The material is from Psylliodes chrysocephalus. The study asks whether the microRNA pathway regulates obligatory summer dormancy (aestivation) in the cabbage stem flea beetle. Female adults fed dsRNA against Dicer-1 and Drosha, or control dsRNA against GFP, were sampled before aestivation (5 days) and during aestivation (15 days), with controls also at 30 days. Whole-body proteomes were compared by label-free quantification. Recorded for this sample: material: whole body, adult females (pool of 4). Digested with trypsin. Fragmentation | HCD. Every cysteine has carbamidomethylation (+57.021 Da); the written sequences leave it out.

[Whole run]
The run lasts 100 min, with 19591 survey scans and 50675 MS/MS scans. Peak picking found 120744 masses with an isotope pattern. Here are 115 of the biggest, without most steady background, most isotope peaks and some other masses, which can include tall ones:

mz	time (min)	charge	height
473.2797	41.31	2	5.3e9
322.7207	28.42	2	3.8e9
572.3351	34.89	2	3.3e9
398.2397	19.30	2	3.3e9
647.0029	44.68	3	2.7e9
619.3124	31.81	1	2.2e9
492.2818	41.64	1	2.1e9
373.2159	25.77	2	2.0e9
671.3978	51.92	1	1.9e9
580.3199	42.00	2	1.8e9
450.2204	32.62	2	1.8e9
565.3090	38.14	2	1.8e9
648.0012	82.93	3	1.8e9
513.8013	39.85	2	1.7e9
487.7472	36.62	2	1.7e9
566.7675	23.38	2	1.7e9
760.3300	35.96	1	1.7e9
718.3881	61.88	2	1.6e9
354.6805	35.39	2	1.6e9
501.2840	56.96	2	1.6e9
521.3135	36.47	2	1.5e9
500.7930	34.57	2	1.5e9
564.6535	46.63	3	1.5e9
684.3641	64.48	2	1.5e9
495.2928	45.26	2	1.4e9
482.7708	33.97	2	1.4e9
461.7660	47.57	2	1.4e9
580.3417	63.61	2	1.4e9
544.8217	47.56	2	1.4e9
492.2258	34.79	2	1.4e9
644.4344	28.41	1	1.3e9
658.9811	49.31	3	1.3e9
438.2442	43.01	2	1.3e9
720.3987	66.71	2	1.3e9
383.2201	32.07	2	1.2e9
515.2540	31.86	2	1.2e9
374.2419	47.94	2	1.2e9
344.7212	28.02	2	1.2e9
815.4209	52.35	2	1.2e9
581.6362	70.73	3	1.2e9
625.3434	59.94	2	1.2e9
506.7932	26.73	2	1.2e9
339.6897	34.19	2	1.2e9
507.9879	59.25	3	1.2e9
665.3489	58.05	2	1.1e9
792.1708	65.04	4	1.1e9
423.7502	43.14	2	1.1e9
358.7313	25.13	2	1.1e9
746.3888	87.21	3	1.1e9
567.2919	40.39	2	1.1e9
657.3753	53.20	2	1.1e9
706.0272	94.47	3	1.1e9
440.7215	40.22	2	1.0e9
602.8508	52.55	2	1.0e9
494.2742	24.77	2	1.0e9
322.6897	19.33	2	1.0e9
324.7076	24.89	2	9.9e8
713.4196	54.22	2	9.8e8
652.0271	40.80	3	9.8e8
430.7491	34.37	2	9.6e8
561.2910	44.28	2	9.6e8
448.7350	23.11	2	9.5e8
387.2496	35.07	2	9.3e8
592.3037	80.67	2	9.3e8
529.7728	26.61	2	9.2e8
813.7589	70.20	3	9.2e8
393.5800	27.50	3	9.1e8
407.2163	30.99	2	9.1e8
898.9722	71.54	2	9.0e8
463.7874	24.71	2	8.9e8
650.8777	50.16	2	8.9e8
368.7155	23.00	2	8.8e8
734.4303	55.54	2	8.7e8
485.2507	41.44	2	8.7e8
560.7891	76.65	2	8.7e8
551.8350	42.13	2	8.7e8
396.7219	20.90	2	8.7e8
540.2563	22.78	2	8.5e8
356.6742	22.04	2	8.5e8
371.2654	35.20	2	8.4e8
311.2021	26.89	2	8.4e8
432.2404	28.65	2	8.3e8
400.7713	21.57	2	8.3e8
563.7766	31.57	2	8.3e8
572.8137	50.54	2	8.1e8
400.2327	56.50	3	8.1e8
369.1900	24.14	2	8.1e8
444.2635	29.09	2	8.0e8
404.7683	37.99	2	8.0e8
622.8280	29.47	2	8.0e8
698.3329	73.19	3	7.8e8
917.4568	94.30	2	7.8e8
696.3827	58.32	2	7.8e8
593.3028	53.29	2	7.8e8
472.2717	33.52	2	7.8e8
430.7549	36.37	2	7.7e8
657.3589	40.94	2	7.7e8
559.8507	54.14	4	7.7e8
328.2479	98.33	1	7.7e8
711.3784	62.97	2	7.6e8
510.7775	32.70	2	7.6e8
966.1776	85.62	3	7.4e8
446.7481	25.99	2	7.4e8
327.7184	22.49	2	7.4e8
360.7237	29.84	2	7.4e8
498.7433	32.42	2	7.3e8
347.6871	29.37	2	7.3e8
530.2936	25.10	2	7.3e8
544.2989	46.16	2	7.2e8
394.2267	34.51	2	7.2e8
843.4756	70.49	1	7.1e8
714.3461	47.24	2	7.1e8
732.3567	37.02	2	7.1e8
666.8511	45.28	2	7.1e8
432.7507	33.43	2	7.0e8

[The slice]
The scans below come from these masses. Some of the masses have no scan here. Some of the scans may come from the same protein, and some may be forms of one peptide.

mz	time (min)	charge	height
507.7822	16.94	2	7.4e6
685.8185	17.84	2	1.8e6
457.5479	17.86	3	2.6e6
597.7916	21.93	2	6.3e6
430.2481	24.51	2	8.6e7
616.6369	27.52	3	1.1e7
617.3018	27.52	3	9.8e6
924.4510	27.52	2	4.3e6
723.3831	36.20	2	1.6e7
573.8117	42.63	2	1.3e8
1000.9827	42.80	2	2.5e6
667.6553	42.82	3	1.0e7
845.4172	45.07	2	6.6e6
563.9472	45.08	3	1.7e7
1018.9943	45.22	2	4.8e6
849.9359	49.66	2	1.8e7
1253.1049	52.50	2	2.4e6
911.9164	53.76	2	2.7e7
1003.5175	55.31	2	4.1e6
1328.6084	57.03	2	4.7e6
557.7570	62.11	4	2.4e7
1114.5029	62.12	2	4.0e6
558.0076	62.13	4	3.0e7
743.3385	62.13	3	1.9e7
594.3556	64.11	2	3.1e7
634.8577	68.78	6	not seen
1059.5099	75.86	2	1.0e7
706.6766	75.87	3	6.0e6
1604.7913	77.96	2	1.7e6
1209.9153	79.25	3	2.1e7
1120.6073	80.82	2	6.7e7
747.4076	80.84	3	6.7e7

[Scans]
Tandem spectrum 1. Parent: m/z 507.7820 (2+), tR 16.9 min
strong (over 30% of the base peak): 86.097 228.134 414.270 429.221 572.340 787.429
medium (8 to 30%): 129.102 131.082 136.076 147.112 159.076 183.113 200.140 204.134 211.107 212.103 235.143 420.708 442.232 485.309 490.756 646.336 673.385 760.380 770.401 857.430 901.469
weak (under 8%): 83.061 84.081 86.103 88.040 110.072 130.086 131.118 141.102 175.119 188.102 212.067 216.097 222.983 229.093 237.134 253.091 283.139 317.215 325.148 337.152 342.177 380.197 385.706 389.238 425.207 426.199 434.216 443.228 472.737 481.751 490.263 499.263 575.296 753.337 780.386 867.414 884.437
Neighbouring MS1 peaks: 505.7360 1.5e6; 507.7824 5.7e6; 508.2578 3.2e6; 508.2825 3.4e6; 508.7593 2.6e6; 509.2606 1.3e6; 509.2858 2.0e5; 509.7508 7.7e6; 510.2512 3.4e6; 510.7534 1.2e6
Sequences that fit:
- LNNTSAPLGK (confidence 0.99)
From: non-specific serine/threonine protein kinase (PSYICH_LOCUS4557, A0A9P0CR31)
Explained peaks:
y1 147.11
y2 204.13
y3 317.22
y4 414.27
y5 485.31
y6 572.34
y7 673.39
y8 787.43
y9 901.47
b2 228.13
b3 342.18
b4 443.23
y1-H2O 129.10
y1-NH3 130.09
y8-NH3 770.40
y8-NH3++ 385.71
y9-NH3 884.44
y9-H2O++ 442.23
b2-NH3 211.11
b3-NH3 325.15
b4-NH3 426.20
a2 200.14
prec-NH3++ 499.26
internal SA-CO 131.08
internal SA 159.08
internal NT-CO 188.10
internal NT 216.10
internal NN 229.09
imm(K-NH3) 84.08
imm(L/I) 86.10

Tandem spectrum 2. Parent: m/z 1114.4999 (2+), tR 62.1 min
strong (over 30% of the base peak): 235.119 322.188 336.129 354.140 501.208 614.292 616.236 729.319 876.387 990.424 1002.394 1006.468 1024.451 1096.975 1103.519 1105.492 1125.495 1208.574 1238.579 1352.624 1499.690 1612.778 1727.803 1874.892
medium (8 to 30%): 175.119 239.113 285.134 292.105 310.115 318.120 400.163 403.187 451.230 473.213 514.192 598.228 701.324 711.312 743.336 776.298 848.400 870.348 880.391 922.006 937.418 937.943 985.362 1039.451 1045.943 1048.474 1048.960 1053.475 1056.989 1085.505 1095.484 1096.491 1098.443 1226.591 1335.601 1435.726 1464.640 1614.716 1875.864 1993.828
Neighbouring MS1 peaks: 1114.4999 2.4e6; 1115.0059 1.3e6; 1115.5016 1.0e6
Sequences that fit:
- DTHFDLFNLTSGHEYEFR (confidence 0.90)
From: non-specific serine/threonine protein kinase (PSYICH_LOCUS4557, A0A9P0CR31)
Explained peaks:
y1 175.12
y2 322.19
y3 451.23
y4 614.29
y5 743.34
y6 880.39
y7 937.42
y8 1024.45
y9 1125.50
y10 1238.58
y11 1352.62
y12 1499.69
y13 1612.78
y14 1727.80
y15++ 937.94
y16++ 1006.47
y17++ 1056.99
b3 354.14
b4 501.21
b5 616.24
b6 729.32
b7 876.39
b8 990.42
b9 1103.52
b14 1614.72
y11-NH3 1335.60
y17-NH3++ 1048.47
b3-H2O 336.13
b5-H2O 598.23
b6-H2O 711.31
b9-H2O 1085.51
a4 473.21
a6 701.32
prec-H2O++ 1105.49
internal TH 239.11
internal HF 285.13
internal HFD 400.16

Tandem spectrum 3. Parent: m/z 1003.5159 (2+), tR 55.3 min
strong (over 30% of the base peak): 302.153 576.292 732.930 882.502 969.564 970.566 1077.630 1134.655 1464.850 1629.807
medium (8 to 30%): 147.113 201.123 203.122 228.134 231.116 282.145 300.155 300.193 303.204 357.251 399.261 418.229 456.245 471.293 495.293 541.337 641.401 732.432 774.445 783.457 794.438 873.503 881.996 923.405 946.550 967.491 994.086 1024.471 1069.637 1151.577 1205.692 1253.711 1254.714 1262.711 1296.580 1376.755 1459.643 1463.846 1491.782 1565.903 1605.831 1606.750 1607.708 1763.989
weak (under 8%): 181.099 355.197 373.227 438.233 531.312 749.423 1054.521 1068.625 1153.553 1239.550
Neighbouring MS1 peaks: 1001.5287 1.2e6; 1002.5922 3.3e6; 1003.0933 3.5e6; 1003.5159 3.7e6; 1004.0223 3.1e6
Sequences that fit:
- VMAVNDNGAGPPLEGINPIK (confidence 0.90)
From: non-specific serine/threonine protein kinase (PSYICH_LOCUS4557, A0A9P0CR31)
Explained peaks:
y1 147.11
y3 357.25
y4 471.29
y6 641.40
y10 1077.63
y11 1134.66
y12 1205.69
y13 1262.71
y14 1376.76
y15 1491.78
y16 1605.83
b2 231.12
b3 302.15
a2 203.12
internal LEG-H2O 282.15
internal LEG 300.16
Apparently also in the isolation window: IKPTTPIGQVPVLEIDGVK, charge 2, m/z 1002.59; its peaks: y3 303.20, y4 418.23, y5 531.31, b5 541.34, y9 969.56, y10 1068.63, y12 1253.71, y14 1463.85

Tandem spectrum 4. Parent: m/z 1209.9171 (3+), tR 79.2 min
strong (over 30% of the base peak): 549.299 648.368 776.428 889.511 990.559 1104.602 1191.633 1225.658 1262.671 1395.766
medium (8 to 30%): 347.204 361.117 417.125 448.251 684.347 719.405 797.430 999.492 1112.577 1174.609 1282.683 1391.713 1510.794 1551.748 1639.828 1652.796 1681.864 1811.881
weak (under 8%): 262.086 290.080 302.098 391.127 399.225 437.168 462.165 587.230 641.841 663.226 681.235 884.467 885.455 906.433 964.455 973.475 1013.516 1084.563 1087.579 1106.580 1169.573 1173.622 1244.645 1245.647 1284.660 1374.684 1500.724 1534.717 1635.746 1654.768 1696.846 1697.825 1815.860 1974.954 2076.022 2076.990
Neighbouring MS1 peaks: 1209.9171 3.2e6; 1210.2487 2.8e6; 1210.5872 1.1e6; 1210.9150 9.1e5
Sequences that fit:
- GGTAFLHISDLLGIDEGDYTCEASNTLGAVTTTAR selected as M+1 (confidence 0.99)
From: non-specific serine/threonine protein kinase (PSYICH_LOCUS4557, A0A9P0CR31)
Explained peaks:
y3 347.20
y4 448.25
y5 549.30
y6 648.37
y7 719.41
y8 776.43
y9 889.51
y10 990.56
y11 1104.60
y12 1191.63
y13 1262.67
y14 1391.71
y15 1551.75
y16 1652.80
y17 1815.86
b7 684.35
b8 797.43
b9 884.47
b10 999.49
b11 1112.58
b12 1225.66
b13 1282.68
b13++ 641.84
b14 1395.77
b15 1510.79
b16 1639.83
b17 1696.85
b18 1811.88
b19 1974.95
y11-NH3 1087.58
y12-H2O 1173.62
y12-NH3 1174.61
y13-NH3 1245.65
y14-NH3 1374.68
y15-NH3 1534.72
y32-NH3++ 1697.83
internal TC 262.09
internal CE 290.08
internal DEG 302.10
internal CEA 361.12
internal TCE 391.13
internal DLLG 399.23
internal DEGD 417.13
internal GDYT 437.17
internal TCEA 462.17

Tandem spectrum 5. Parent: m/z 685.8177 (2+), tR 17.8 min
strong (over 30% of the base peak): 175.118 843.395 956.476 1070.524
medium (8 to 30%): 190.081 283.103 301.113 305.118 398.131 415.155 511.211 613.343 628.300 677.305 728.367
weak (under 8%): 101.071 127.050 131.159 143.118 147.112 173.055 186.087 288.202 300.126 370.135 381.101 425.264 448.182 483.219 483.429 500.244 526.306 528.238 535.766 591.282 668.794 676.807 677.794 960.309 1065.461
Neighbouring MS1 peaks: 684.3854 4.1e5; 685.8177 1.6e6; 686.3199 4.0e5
Sequences that fit:
- N[+0.9840]GQNIDDSTHIR (confidence 0.99)
From: non-specific serine/threonine protein kinase (PSYICH_LOCUS4557, A0A9P0CR31)
Explained peaks:
y1 175.12
y2 288.20
y3 425.26
y4 526.31
y5 613.34
y6 728.37
y7 843.40
y8 956.48
y9 1070.52
y9++ 535.77
y11++ 628.30
b2 173.06
b3 301.11
b4 415.16
b5 528.24
y10-NH3++ 591.28
b3-H2O 283.10
b4-NH3 398.13
b5-NH3 511.21
a5 500.24
prec-H2O++ 676.81
prec-NH3++ 677.31
internal GQ 186.09
imm(Q) 101.07

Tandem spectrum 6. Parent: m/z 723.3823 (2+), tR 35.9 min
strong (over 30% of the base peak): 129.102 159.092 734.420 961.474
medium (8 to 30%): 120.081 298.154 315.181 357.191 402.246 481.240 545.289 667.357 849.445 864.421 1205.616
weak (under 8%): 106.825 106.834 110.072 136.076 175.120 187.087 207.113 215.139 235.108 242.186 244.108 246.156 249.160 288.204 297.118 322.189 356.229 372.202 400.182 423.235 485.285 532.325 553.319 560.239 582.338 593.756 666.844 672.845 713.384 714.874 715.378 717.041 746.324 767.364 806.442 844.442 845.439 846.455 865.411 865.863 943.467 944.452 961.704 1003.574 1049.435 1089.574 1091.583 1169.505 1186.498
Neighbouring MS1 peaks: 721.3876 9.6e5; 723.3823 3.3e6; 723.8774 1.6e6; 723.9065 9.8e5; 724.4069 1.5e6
Sequences that fit:
- LGWKPPSYDGGLR (confidence 0.99)
From: non-specific serine/threonine protein kinase (PSYICH_LOCUS4557, A0A9P0CR31)
Explained peaks:
y1 175.12
y2 288.20
y4 402.25
y7 767.36
y8 864.42
y9 961.47
y9++ 481.24
y10 1089.57
y10++ 545.29
y12++ 666.84
b3 357.19
b4 485.29
b5 582.34
y9-H2O 943.47
y9-NH3 944.45
prec-NH3++ 714.87
internal GW 244.11
internal WK 315.18
internal GWK 372.20
internal PPSYD 560.24
imm(Y) 136.08
imm(W) 159.09
prec-NH3++ M+1 715.38

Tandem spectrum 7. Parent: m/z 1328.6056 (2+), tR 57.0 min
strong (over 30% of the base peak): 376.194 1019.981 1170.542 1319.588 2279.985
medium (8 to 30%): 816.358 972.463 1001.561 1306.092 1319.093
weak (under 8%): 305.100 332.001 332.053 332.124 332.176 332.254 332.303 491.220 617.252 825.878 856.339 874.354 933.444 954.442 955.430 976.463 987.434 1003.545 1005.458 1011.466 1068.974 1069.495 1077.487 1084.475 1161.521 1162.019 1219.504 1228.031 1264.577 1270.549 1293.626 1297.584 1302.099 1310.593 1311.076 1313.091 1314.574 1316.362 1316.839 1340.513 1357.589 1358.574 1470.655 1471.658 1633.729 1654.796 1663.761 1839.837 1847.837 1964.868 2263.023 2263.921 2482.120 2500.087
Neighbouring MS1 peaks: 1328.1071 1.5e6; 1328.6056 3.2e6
Sequences that fit:
- VTDWDSSTIYLSWERPNNDGGSR selected as M+1 (confidence 0.90)
From: non-specific serine/threonine protein kinase (PSYICH_LOCUS4557, A0A9P0CR31)
Explained peaks:
y4 376.19
y5 491.22
y8 816.36
y9 972.46
y14++ 825.88
y17++ 976.46
y18++ 1019.98
y19++ 1077.49
y20++ 1170.54
y21++ 1228.03
b5 617.25
b9 1005.46
b15 1839.84
b19 2279.99
y9-H2O 954.44
y9-NH3 955.43
y10-NH3 1084.48
y11-NH3 1270.55
y12-NH3 1357.59
y13-NH3 1470.66
y14-NH3 1633.73
y16-NH3 1847.84
y18-NH3++ 1011.47
y19-NH3++ 1068.97
y20-H2O++ 1161.52
y20-NH3++ 1162.02
b8-H2O 874.35
b9-H2O 987.43
b19-NH3 2263.02
prec-H2O++ 1319.09
prec-NH3++ 1319.59
y13-NH3 M+1 1471.66

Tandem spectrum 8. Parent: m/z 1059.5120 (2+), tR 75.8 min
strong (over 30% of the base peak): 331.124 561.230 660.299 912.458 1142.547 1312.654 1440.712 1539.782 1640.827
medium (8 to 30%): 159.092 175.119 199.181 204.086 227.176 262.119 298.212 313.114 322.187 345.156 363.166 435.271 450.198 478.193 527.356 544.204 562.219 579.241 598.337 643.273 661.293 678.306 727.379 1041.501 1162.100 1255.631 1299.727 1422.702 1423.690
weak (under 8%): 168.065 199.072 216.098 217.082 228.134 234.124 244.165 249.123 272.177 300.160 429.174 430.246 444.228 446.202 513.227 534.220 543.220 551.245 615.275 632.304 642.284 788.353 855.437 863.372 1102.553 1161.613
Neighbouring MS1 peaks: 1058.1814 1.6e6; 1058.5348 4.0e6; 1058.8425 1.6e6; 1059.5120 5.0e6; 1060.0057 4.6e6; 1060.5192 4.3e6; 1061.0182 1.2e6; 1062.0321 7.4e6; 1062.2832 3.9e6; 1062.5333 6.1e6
Sequences that fit:
- DTNFTVQGLTEGQEYLFR (confidence 0.99)
From: non-specific serine/threonine protein kinase (PSYICH_LOCUS4557, A0A9P0CR31)
Explained peaks:
y1 175.12
y2 322.19
y3 435.27
y4 598.34
y5 727.38
y6 855.44
y7 912.46
y8 1041.50
y9 1142.55
y10 1255.63
y11 1312.65
y12 1440.71
y13 1539.78
y14 1640.83
b2 217.08
b3 331.12
b4 478.19
b5 579.24
b6 678.31
y12-H2O 1422.70
y12-NH3 1423.69
b2-H2O 199.07
b3-H2O 313.11
b5-H2O 561.23
b5-NH3 562.22
b6-H2O 660.30
b7-H2O 788.35
a4 450.20
a5 551.25
internal TN 216.10
internal VQ 228.13
internal NF-CO 234.12
internal FT 249.12
internal NF 262.12
internal TNF-H2O 345.16
internal TNF 363.17

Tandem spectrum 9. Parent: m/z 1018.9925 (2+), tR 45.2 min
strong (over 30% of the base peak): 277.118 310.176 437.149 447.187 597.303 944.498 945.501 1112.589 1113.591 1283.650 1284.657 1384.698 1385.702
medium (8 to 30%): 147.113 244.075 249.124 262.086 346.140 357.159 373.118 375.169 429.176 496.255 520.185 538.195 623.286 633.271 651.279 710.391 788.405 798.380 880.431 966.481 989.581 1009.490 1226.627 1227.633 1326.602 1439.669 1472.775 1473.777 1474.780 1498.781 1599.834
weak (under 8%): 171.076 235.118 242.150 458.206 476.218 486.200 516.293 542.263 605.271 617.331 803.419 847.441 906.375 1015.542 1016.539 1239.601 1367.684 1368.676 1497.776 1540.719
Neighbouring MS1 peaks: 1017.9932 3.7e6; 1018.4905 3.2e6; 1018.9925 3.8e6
Sequences that fit:
- FECTITGNPAPHITWYK selected as M+2 (confidence 0.60)
- FECTITGN[+0.9840]PAPHITWYK selected as M+1 (confidence 0.35)
The 1 Da shift has two readings: isotope or deamidation.
From: non-specific serine/threonine protein kinase (PSYICH_LOCUS4557, A0A9P0CR31)
Explained peaks under the best match:
y1 147.11
y2 310.18
y3 496.26
y4 597.30
y5 710.39
y6 847.44
y7 944.50
y8 1015.54
y9 1112.59
y10 1226.63
y11 1283.65
y12 1384.70
y13 1497.78
b2 277.12
b3 437.15
b4 538.20
b5 651.28
y12-NH3 1367.68
b4-H2O 520.19
b5-H2O 633.27
a2 249.12
a5 623.29
internal PH 235.12
internal CT-H2O 244.08
internal CT 262.09
internal CTI-H2O 357.16
internal CTI 375.17
internal CTIT 476.22
internal PAPHI 516.29
y7 M+1 945.50
y8 M+1 1016.54
y9 M+1 1113.59
y10 M+1 1227.63
y11 M+1 1284.66
y12-NH3 M+1 1368.68
y12 M+1 1385.70
y13 M+1 1498.78

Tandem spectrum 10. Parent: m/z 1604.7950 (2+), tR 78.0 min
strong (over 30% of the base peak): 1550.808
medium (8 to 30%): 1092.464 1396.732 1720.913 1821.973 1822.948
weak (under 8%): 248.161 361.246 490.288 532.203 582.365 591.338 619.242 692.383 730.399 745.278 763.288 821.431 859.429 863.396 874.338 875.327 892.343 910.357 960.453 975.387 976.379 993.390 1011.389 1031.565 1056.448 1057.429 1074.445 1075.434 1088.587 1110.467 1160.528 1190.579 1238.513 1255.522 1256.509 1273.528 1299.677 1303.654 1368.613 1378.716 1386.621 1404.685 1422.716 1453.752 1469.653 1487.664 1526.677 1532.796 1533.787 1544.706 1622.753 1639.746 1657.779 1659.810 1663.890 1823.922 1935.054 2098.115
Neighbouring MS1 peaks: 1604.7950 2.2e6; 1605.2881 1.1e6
Sequences that fit:
- NDSGSASGSFTVYITGLPGPPNGPLETTEITK selected as M+1 (confidence 0.99)
From: non-specific serine/threonine protein kinase (PSYICH_LOCUS4557, A0A9P0CR31)
Explained peaks:
y2 248.16
y3 361.25
y4 490.29
y5 591.34
y6 692.38
y7 821.43
y9 1031.57
y10 1088.59
y12 1299.68
y13 1396.73
y14 1453.75
y15 1550.81
y16 1663.89
y17 1720.91
y18 1821.97
y19 1935.05
y20 2098.12
b6 532.20
b7 619.24
b9 763.29
b10 910.36
b11 1011.39
b12 1110.47
b13 1273.53
b14 1386.62
b15 1487.66
b16 1544.71
b17 1657.78
y13-H2O 1378.72
y15-H2O 1532.80
y15-NH3 1533.79
b9-H2O 745.28
b10-H2O 892.34
b11-H2O 993.39
b12-H2O 1092.46
b13-H2O 1255.52
b13-NH3 1256.51
b14-H2O 1368.61
b15-H2O 1469.65
b16-H2O 1526.68
b17-H2O 1639.75

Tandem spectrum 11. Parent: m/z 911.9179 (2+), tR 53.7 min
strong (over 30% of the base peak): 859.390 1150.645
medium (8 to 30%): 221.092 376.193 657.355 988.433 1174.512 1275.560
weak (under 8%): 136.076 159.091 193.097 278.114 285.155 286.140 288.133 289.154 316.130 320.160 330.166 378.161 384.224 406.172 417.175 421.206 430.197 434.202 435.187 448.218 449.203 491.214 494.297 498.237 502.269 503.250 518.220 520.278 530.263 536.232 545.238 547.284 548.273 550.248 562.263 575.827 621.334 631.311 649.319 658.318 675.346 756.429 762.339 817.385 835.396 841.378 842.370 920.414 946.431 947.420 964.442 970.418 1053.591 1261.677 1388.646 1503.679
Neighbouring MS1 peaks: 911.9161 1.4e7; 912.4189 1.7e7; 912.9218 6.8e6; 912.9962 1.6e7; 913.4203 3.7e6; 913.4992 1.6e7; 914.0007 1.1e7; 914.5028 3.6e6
Sequences that fit:
- GYVDLTWEPPSSDGGSR (confidence 0.99)
From: non-specific serine/threonine protein kinase (PSYICH_LOCUS4557, A0A9P0CR31)
Explained peaks:
y4 376.19
y8 762.34
y9 859.39
y9++ 430.20
y10 988.43
y11 1174.51
y12 1275.56
y13 1388.65
y14 1503.68
b2 221.09
b3 320.16
b4 435.19
b5 548.27
b6 649.32
b7 835.40
b8 964.44
y9-H2O 841.38
y9-NH3 842.37
y10-H2O 970.42
b4-H2O 417.18
b5-H2O 530.26
b6-H2O 631.31
b7-H2O 817.39
b8-H2O 946.43
a2 193.10
a5 520.28
internal TW 288.13
internal WE 316.13
internal DLT 330.17
imm(Y) 136.08
imm(W) 159.09

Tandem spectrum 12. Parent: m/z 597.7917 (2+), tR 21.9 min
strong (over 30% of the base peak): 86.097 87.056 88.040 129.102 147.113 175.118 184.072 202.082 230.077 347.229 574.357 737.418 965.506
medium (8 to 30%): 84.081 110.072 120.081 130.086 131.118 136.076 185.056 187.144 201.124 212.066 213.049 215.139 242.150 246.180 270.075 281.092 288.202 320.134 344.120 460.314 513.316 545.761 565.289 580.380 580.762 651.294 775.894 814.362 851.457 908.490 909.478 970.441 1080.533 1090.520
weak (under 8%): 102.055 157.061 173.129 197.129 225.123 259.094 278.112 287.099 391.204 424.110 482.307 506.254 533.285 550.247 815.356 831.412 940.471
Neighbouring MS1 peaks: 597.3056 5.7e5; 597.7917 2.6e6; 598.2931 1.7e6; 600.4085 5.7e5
Sequences that fit:
- NDGGNYNLTVK (confidence 0.99)
From: non-specific serine/threonine protein kinase (PSYICH_LOCUS4557, A0A9P0CR31)
Explained peaks:
y1 147.11
y2 246.18
y3 347.23
y4 460.31
y5 574.36
y6 737.42
y7 851.46
y8 908.49
y9 965.51
y10 1080.53
b2 230.08
b3 287.10
b4 344.12
y1-H2O 129.10
y1-NH3 130.09
b2-H2O 212.07
b2-NH3 213.05
b3-NH3 270.08
a1 87.06
a2 202.08
internal TV-CO 173.13
internal LT-CO 187.14
internal LT-H2O 197.13
internal TV 201.12
internal LT 215.14
internal NY 278.11
imm(K-NH3) 84.08
imm(L/I) 86.10
imm(D) 88.04
imm(Y) 136.08

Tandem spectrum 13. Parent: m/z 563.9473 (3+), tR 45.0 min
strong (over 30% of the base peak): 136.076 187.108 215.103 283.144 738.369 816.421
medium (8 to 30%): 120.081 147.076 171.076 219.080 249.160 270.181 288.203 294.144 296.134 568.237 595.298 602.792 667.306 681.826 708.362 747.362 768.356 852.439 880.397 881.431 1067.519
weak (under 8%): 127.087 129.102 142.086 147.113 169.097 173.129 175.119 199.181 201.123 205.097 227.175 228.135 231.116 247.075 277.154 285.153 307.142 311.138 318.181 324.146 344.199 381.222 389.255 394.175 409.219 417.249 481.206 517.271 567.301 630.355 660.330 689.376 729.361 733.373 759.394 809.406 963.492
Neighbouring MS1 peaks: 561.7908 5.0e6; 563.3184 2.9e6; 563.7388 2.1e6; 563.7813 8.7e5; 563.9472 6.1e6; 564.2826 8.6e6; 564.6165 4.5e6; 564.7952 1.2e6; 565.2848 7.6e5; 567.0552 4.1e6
Sequences that fit:
- DVLGTHWITVSSSCK (confidence 0.99)
From: non-specific serine/threonine protein kinase (PSYICH_LOCUS4557, A0A9P0CR31)
Explained peaks:
y1 147.11
y2 307.14
y3 394.18
y4 481.21
y5 568.24
y6 667.31
y7 768.36
y8 881.43
y9 1067.52
y10++ 602.79
y12++ 681.83
y13++ 738.37
b2 215.10
y1-H2O 129.10
y13-H2O++ 729.36
a2 187.11
internal TV-CO 173.13
internal TV 201.12
internal VLG 270.18
internal GTH 296.13
internal HW 324.15
internal LGTH 409.22

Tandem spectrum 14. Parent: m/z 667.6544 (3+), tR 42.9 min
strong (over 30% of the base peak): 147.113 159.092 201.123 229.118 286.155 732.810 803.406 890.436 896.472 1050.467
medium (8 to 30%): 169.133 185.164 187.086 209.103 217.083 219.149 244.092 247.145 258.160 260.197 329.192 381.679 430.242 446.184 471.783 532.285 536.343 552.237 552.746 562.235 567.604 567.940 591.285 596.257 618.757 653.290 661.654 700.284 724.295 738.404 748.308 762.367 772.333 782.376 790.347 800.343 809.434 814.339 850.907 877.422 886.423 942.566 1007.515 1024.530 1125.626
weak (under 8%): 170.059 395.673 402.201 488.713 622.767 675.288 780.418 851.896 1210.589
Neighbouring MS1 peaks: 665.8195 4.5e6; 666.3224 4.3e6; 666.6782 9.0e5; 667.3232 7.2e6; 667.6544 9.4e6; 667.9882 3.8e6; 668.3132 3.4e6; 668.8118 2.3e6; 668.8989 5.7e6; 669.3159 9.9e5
Sequences that fit:
- DIAHDTHWQSASDYLIK selected as M+1 (confidence 0.99)
From: non-specific serine/threonine protein kinase (PSYICH_LOCUS4557, A0A9P0CR31)
Explained peaks:
y1 147.11
y2 260.20
y4 536.34
y6 738.40
y7 809.43
y8 896.47
y9 1024.53
y13++ 782.38
y14++ 850.91
y14+++ 567.60
y15++ 886.42
y15+++ 591.29
b2 229.12
b5 552.24
b6 653.29
b7 790.35
b7++ 395.67
b8++ 488.71
b9++ 552.75
b10++ 596.26
b13++ 732.81
b14++ 814.34
y9-NH3 1007.52
y15-H2O++ 877.42
b7-H2O 772.33
b13-NH3++ 724.30
a2 201.12
internal AH 209.10
internal DT 217.08
imm(W) 159.09
y14+++ M+1 567.94

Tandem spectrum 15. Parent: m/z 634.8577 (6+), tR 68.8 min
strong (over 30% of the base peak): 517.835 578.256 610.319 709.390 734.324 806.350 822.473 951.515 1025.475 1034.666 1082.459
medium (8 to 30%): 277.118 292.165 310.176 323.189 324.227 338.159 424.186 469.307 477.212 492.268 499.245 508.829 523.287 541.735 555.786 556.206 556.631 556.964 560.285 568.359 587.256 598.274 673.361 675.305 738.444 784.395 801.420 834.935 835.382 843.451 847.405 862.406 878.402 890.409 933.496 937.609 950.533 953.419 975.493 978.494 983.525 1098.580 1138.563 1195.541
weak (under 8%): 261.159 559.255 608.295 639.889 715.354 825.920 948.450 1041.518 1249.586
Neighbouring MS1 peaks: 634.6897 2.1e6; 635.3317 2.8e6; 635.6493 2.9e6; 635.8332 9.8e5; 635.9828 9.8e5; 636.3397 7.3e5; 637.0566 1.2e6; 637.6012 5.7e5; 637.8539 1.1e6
Sequences that fit:
- VFAQNIAGISVPSSASNSVEIKDPLAATPPEIIKPLK selected as M+2 (confidence 0.60)
From: non-specific serine/threonine protein kinase (PSYICH_LOCUS4557, A0A9P0CR31), if the peptide is right
Explained peaks:
y8 937.61
y8++ 469.31
y9 1034.67
y9++ 517.84
y10++ 568.36
b5 560.29
b6 673.36
b8 801.42
y9-H2O++ 508.83
b8-NH3 784.40
b10-H2O 983.53

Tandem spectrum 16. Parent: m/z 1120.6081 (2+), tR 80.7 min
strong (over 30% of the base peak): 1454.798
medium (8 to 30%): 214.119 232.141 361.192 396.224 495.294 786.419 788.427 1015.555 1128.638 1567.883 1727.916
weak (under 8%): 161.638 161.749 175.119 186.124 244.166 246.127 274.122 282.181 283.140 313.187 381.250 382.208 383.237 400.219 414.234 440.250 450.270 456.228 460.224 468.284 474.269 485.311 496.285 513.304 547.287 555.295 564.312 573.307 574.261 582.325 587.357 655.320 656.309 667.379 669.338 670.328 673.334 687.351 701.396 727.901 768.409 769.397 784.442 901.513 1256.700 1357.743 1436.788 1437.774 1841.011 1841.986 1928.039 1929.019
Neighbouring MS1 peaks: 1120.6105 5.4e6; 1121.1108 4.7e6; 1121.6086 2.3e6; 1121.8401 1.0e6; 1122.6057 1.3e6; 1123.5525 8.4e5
Sequences that fit:
- VNVSLCLPTQINISNLIEGR (confidence 0.99)
From: non-specific serine/threonine protein kinase (PSYICH_LOCUS4557, A0A9P0CR31)
Explained peaks:
y1 175.12
y2 232.14
y4 474.27
y5 587.36
y6 701.40
y7 788.43
y8 901.51
y9 1015.56
y10 1128.64
y11 1256.70
y12 1357.74
y13 1454.80
y13++ 727.90
y14 1567.88
y14++ 784.44
y15 1727.92
y16 1841.01
y17 1928.04
b2 214.12
b3 313.19
b4 400.22
b5 513.30
b6 673.33
b7 786.42
y13-H2O 1436.79
y13-NH3 1437.77
b4-H2O 382.21
b5-H2O 495.29
b6-H2O 655.32
b6-NH3 656.31
b7-H2O 768.41
b7-NH3 769.40
a2 186.12
a5 485.31
internal LC-CO 246.13
internal LC 274.12
internal NVSL 414.23
internal LPTQ 440.25
internal VSLC 460.22
internal PTQINI 667.38

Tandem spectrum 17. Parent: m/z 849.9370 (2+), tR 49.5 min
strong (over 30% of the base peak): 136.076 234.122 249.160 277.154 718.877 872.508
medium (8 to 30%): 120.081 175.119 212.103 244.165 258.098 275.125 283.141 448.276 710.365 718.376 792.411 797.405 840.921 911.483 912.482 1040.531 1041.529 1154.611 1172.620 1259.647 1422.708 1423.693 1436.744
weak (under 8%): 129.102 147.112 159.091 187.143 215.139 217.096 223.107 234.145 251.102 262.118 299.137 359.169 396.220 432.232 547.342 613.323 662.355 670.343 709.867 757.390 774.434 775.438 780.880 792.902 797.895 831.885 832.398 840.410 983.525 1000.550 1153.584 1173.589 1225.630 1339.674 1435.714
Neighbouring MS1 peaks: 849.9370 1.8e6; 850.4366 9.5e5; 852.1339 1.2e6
Sequences that fit:
- IYYSGDQPLDVTLSK (confidence 0.99)
From: non-specific serine/threonine protein kinase (PSYICH_LOCUS4557, A0A9P0CR31)
Explained peaks:
y1 147.11
y2 234.15
y4 448.28
y5 547.34
y8 872.51
y11 1172.62
y12 1259.65
y13 1422.71
b2 277.15
y1-H2O 129.10
y11-H2O 1154.61
a2 249.16
prec-H2O++ 840.92
imm(Y) 136.08

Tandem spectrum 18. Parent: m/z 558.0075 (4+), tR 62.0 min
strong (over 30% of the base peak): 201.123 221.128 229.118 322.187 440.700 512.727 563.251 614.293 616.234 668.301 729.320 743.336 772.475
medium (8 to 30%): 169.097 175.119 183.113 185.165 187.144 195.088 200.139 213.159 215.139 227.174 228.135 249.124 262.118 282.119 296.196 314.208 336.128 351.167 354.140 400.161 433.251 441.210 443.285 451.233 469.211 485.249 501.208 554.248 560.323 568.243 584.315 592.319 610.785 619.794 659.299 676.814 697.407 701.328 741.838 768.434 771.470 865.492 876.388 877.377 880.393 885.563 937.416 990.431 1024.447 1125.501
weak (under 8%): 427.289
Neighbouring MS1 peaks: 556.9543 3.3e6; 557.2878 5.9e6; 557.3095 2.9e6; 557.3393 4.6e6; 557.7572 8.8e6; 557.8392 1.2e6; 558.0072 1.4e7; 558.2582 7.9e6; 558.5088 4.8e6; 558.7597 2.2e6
Sequences that fit:
- DTHFDLFNLTSGHEYEFR selected as M+1 (confidence 0.99)
From: non-specific serine/threonine protein kinase (PSYICH_LOCUS4557, A0A9P0CR31)
Explained peaks:
y1 175.12
y2 322.19
y3 451.23
y4 614.29
y5 743.34
y6 880.39
y6++ 440.70
y7 937.42
y7++ 469.21
y8 1024.45
y8++ 512.73
y9 1125.50
y9++ 563.25
y10++ 619.79
y11++ 676.81
b3 354.14
b4 501.21
b5 616.23
b6 729.32
b7 876.39
b8 990.43
y9-H2O++ 554.25
y10-H2O++ 610.79
y11-NH3++ 668.30
y12-NH3++ 741.84
b3-H2O 336.13
a6 701.33
internal LT-CO 187.14
internal GH 195.09
internal NL-CO 200.14
internal DL-CO 201.12
internal LT 215.14
internal NL 228.14
internal DL 229.12
internal FN 262.12
internal SGH 282.12
internal HFD 400.16

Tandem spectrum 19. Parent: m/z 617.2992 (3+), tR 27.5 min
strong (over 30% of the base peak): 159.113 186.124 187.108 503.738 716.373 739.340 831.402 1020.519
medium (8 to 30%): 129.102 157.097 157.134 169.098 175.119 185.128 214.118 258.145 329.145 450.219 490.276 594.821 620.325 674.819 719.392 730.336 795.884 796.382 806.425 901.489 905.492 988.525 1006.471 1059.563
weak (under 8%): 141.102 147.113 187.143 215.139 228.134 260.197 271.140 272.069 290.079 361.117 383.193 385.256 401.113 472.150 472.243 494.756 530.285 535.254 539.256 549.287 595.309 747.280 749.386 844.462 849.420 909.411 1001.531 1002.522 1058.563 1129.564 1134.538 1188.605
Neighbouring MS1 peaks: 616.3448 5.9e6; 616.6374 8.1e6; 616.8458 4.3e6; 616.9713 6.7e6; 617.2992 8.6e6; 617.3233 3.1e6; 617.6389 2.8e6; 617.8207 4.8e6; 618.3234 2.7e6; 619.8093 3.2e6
Sequences that fit:
- SVALECEASGKPEPAFR selected as M+2 (confidence 0.90)
From: non-specific serine/threonine protein kinase (PSYICH_LOCUS4557, A0A9P0CR31)
Explained peaks:
y1 175.12
y4 490.28
y6 716.37
y7 844.46
y8 901.49
y9 988.53
y10 1059.56
y10++ 530.29
y11 1188.61
y12++ 674.82
y13++ 739.34
y14++ 795.88
y15++ 831.40
b2 187.11
b3 258.15
y13-H2O++ 730.34
b2-H2O 169.10
a2 159.11
internal AL-CO 157.13
internal AL 185.13
internal GK 186.12
internal EC-H2O 272.07
internal EC 290.08
internal CEA 361.12
y14++ M+1 796.38

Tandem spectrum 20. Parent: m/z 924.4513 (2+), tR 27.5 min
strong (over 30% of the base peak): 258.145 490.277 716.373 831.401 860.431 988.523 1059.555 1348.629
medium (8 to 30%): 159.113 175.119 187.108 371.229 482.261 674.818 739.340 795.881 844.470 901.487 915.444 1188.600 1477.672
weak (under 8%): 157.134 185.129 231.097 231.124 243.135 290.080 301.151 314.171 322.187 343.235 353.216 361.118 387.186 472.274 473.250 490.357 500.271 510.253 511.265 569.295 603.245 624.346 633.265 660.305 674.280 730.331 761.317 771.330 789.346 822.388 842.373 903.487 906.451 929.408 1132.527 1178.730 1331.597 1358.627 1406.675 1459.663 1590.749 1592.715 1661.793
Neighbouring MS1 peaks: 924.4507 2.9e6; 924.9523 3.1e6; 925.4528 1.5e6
Sequences that fit:
- SVALECEASGKPEPAFR (confidence 0.99)
From: non-specific serine/threonine protein kinase (PSYICH_LOCUS4557, A0A9P0CR31)
Explained peaks:
y1 175.12
y2 322.19
y4 490.28
y6 716.37
y7 844.47
y8 901.49
y9 988.52
y10 1059.56
y11 1188.60
y12 1348.63
y12++ 674.82
y13 1477.67
y13++ 739.34
y14 1590.75
y14++ 795.88
y15 1661.79
y15++ 831.40
b2 187.11
b3 258.15
b4 371.23
b5 500.27
b6 660.31
b7 789.35
b11 1132.53
b13 1358.63
y4-NH3 473.25
y12-NH3 1331.60
y13-H2O 1459.66
y13-H2O++ 730.33
y15-H2O++ 822.39
b4-H2O 353.22
b5-H2O 482.26
b7-H2O 771.33
b8-H2O 842.37
b9-H2O 929.41
a2 159.11
a4 343.24
a5 472.27
prec-H2O++ 915.44
internal AL-CO 157.13
internal AL 185.13
internal LE 243.14
internal EC 290.08
internal ALE 314.17
internal CEA 361.12

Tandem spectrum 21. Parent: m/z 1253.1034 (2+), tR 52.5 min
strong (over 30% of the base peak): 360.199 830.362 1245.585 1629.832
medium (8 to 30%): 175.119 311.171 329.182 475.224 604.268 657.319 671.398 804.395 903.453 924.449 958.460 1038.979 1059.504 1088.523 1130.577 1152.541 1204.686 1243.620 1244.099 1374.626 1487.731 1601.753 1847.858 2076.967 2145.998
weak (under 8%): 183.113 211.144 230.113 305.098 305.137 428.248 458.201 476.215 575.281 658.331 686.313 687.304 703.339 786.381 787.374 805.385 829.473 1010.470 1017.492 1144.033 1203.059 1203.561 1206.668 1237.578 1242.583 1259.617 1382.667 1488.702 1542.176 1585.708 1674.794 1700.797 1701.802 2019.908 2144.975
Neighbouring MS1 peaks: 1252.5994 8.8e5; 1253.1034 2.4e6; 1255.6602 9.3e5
Sequences that fit:
- VTQVGGDFVNLEWTKPEEDGGAR selected as M+1 (confidence 0.99)
From: non-specific serine/threonine protein kinase (PSYICH_LOCUS4557, A0A9P0CR31)
Explained peaks:
y1 175.12
y4 360.20
y5 475.22
y6 604.27
y8 830.36
y9 958.46
y10 1059.50
y11 1245.59
y12 1374.63
y13 1487.73
y14 1601.75
y15 1700.80
y16 1847.86
y16++ 924.45
y18 2019.91
y18++ 1010.47
y19 2076.97
y19++ 1038.98
y20++ 1088.52
y21++ 1152.54
y22++ 1203.06
b3 329.18
b4 428.25
b7 657.32
b8 804.40
b9 903.45
b10 1017.49
b11 1130.58
b12 1259.62
b19 2144.98
y5-NH3 458.20
y21-NH3++ 1144.03
b2-H2O 183.11
b3-H2O 311.17
b8-H2O 786.38
b8-NH3 787.37
b12-NH3 1242.58
prec-H2O++ 1243.62
prec-NH3++ 1244.10
internal TQ 230.11
internal DFVN 476.22
y22++ M+1 1203.56
y15 M+1 1701.80

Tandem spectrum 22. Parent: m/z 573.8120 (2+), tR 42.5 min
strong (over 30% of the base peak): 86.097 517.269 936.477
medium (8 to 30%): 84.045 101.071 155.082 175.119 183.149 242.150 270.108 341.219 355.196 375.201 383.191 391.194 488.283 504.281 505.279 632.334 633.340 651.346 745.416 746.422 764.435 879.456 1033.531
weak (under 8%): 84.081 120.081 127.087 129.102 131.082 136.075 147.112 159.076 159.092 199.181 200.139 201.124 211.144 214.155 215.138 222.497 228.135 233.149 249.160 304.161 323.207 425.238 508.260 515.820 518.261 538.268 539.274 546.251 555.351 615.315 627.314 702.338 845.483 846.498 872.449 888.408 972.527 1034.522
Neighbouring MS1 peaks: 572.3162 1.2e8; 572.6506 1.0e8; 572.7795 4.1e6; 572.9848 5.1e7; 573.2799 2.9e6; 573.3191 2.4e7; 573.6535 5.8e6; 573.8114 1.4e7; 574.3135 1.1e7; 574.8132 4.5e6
Sequences that fit:
- LPGDLYLAER (confidence 0.99)
From: non-specific serine/threonine protein kinase (PSYICH_LOCUS4557, A0A9P0CR31)
Explained peaks:
y1 175.12
y2 304.16
y3 375.20
y4 488.28
y5 651.35
y6 764.44
y7 879.46
y8 936.48
y9 1033.53
y9++ 517.27
b2 211.14
b4 383.19
y5-H2O 633.34
y6-H2O 746.42
y9-H2O++ 508.26
a2 183.15
a4 355.20
internal PG-CO 127.09
internal PG 155.08
internal PGD 270.11
imm(E-H2O) 84.05
imm(L/I) 86.10
imm(Y) 136.08
Apparently also in the isolation window: EKADLSVQVIQLSER, charge 3, m/z 572.32; its peaks: y3 391.19, y4 504.28, y5 632.33, y6 745.42

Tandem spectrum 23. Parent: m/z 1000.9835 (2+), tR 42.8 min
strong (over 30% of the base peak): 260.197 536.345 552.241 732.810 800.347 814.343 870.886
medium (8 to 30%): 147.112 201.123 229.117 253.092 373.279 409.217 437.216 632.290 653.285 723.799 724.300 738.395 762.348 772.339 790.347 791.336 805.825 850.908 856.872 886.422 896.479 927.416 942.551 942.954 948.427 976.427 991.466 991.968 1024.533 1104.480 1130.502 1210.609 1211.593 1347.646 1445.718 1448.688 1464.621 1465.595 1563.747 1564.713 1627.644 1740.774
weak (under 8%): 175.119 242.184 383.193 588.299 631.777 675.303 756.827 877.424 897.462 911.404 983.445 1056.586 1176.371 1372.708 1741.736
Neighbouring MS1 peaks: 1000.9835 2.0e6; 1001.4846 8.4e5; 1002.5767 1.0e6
Sequences that fit:
- DIAHDTHWQSASDYLIK selected as M+1 (confidence 0.99)
From: non-specific serine/threonine protein kinase (PSYICH_LOCUS4557, A0A9P0CR31)
Explained peaks:
y1 147.11
y2 260.20
y3 373.28
y4 536.35
y6 738.40
y8 896.48
y9 1024.53
y10 1210.61
y11 1347.65
y13 1563.75
y14++ 850.91
y15++ 886.42
y16++ 942.95
b2 229.12
b4 437.22
b5 552.24
b6 653.29
b7 790.35
b8 976.43
b9 1104.48
b11++ 631.78
b12++ 675.30
b13 1464.62
b13++ 732.81
b14++ 814.34
b15 1740.77
b15++ 870.89
b16++ 927.42
y2-H2O 242.18
y15-H2O++ 877.42
b7-H2O 772.34
b13-H2O++ 723.80
b13-NH3++ 724.30
b14-NH3++ 805.83
a2 201.12
a4 409.22
a7 762.35
a8 948.43
prec-H2O++ 991.47
prec-NH3++ 991.97
internal HD 253.09

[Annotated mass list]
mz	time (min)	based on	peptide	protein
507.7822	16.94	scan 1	LNNTSAPLGK	non-specific serine/threonine protein kinase (A0A9P0CR31)
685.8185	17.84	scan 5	N[+0.9840]GQNIDDSTHIR	non-specific serine/threonine protein kinase (A0A9P0CR31)
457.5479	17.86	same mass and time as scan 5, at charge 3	N[+0.9840]GQNIDDSTHIR	non-specific serine/threonine protein kinase (A0A9P0CR31)
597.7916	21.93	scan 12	NDGGNYNLTVK	non-specific serine/threonine protein kinase (A0A9P0CR31)
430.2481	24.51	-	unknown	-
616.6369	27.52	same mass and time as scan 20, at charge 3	SVALECEASGKPEPAFR	non-specific serine/threonine protein kinase (A0A9P0CR31)
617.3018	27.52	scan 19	SVALECEASGKPEPAFR selected as M+2	non-specific serine/threonine protein kinase (A0A9P0CR31)
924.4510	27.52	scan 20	SVALECEASGKPEPAFR	non-specific serine/threonine protein kinase (A0A9P0CR31)
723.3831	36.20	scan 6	LGWKPPSYDGGLR	non-specific serine/threonine protein kinase (A0A9P0CR31)
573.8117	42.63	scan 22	LPGDLYLAER	non-specific serine/threonine protein kinase (A0A9P0CR31)
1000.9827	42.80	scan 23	DIAHDTHWQSASDYLIK selected as M+1	non-specific serine/threonine protein kinase (A0A9P0CR31)
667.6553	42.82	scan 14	DIAHDTHWQSASDYLIK selected as M+1	non-specific serine/threonine protein kinase (A0A9P0CR31)
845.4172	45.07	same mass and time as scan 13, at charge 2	DVLGTHWITVSSSCK	non-specific serine/threonine protein kinase (A0A9P0CR31)
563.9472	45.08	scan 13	DVLGTHWITVSSSCK	non-specific serine/threonine protein kinase (A0A9P0CR31)
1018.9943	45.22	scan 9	FECTITGNPAPHITWYK selected as M+2 (uncertain)	non-specific serine/threonine protein kinase (A0A9P0CR31)
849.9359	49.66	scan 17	IYYSGDQPLDVTLSK	non-specific serine/threonine protein kinase (A0A9P0CR31)
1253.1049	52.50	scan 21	VTQVGGDFVNLEWTKPEEDGGAR selected as M+1	non-specific serine/threonine protein kinase (A0A9P0CR31)
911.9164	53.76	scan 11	GYVDLTWEPPSSDGGSR	non-specific serine/threonine protein kinase (A0A9P0CR31)
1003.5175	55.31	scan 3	VMAVNDNGAGPPLEGINPIK	non-specific serine/threonine protein kinase (A0A9P0CR31)
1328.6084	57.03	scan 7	VTDWDSSTIYLSWERPNNDGGSR selected as M+1	non-specific serine/threonine protein kinase (A0A9P0CR31)
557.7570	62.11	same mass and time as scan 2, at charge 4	DTHFDLFNLTSGHEYEFR	non-specific serine/threonine protein kinase (A0A9P0CR31)
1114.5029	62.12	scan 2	DTHFDLFNLTSGHEYEFR	non-specific serine/threonine protein kinase (A0A9P0CR31)
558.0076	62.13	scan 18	DTHFDLFNLTSGHEYEFR selected as M+1	non-specific serine/threonine protein kinase (A0A9P0CR31)
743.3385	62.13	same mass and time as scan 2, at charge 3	DTHFDLFNLTSGHEYEFR	non-specific serine/threonine protein kinase (A0A9P0CR31)
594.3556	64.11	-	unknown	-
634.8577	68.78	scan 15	VFAQNIAGISVPSSASNSVEIKDPLAATPPEIIKPLK selected as M+2 (uncertain)	non-specific serine/threonine protein kinase (A0A9P0CR31), if the peptide is right
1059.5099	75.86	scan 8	DTNFTVQGLTEGQEYLFR	non-specific serine/threonine protein kinase (A0A9P0CR31)
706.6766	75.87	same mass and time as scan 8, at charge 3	DTNFTVQGLTEGQEYLFR	non-specific serine/threonine protein kinase (A0A9P0CR31)
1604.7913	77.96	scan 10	NDSGSASGSFTVYITGLPGPPNGPLETTEITK selected as M+1	non-specific serine/threonine protein kinase (A0A9P0CR31)
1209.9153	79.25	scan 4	GGTAFLHISDLLGIDEGDYTCEASNTLGAVTTTAR selected as M+1	non-specific serine/threonine protein kinase (A0A9P0CR31)
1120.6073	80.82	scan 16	VNVSLCLPTQINISNLIEGR	non-specific serine/threonine protein kinase (A0A9P0CR31)
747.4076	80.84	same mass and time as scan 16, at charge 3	VNVSLCLPTQINISNLIEGR	non-specific serine/threonine protein kinase (A0A9P0CR31)

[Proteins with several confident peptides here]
- Scans 1, 2, 3, 4, 5, 6, 7, 8, 9, 10, 11, 12, 13, 14, 16, 17, 18, 19, 20, 21, 22 and 23: 19 peptides of non-specific serine/threonine protein kinase (PSYICH_LOCUS4557, A0A9P0CR31). These scans cover residues 7016-7038, 7048-7082, 7124-7140, 7219-7245, 7265-7299, 7311-7320, 7327-7353, 7371-7413, 7418-7430, 7440-7492, 7508-7530, 7549-7568 and 7622-7638 of its 8904 residues. Scan 15 may belong here too.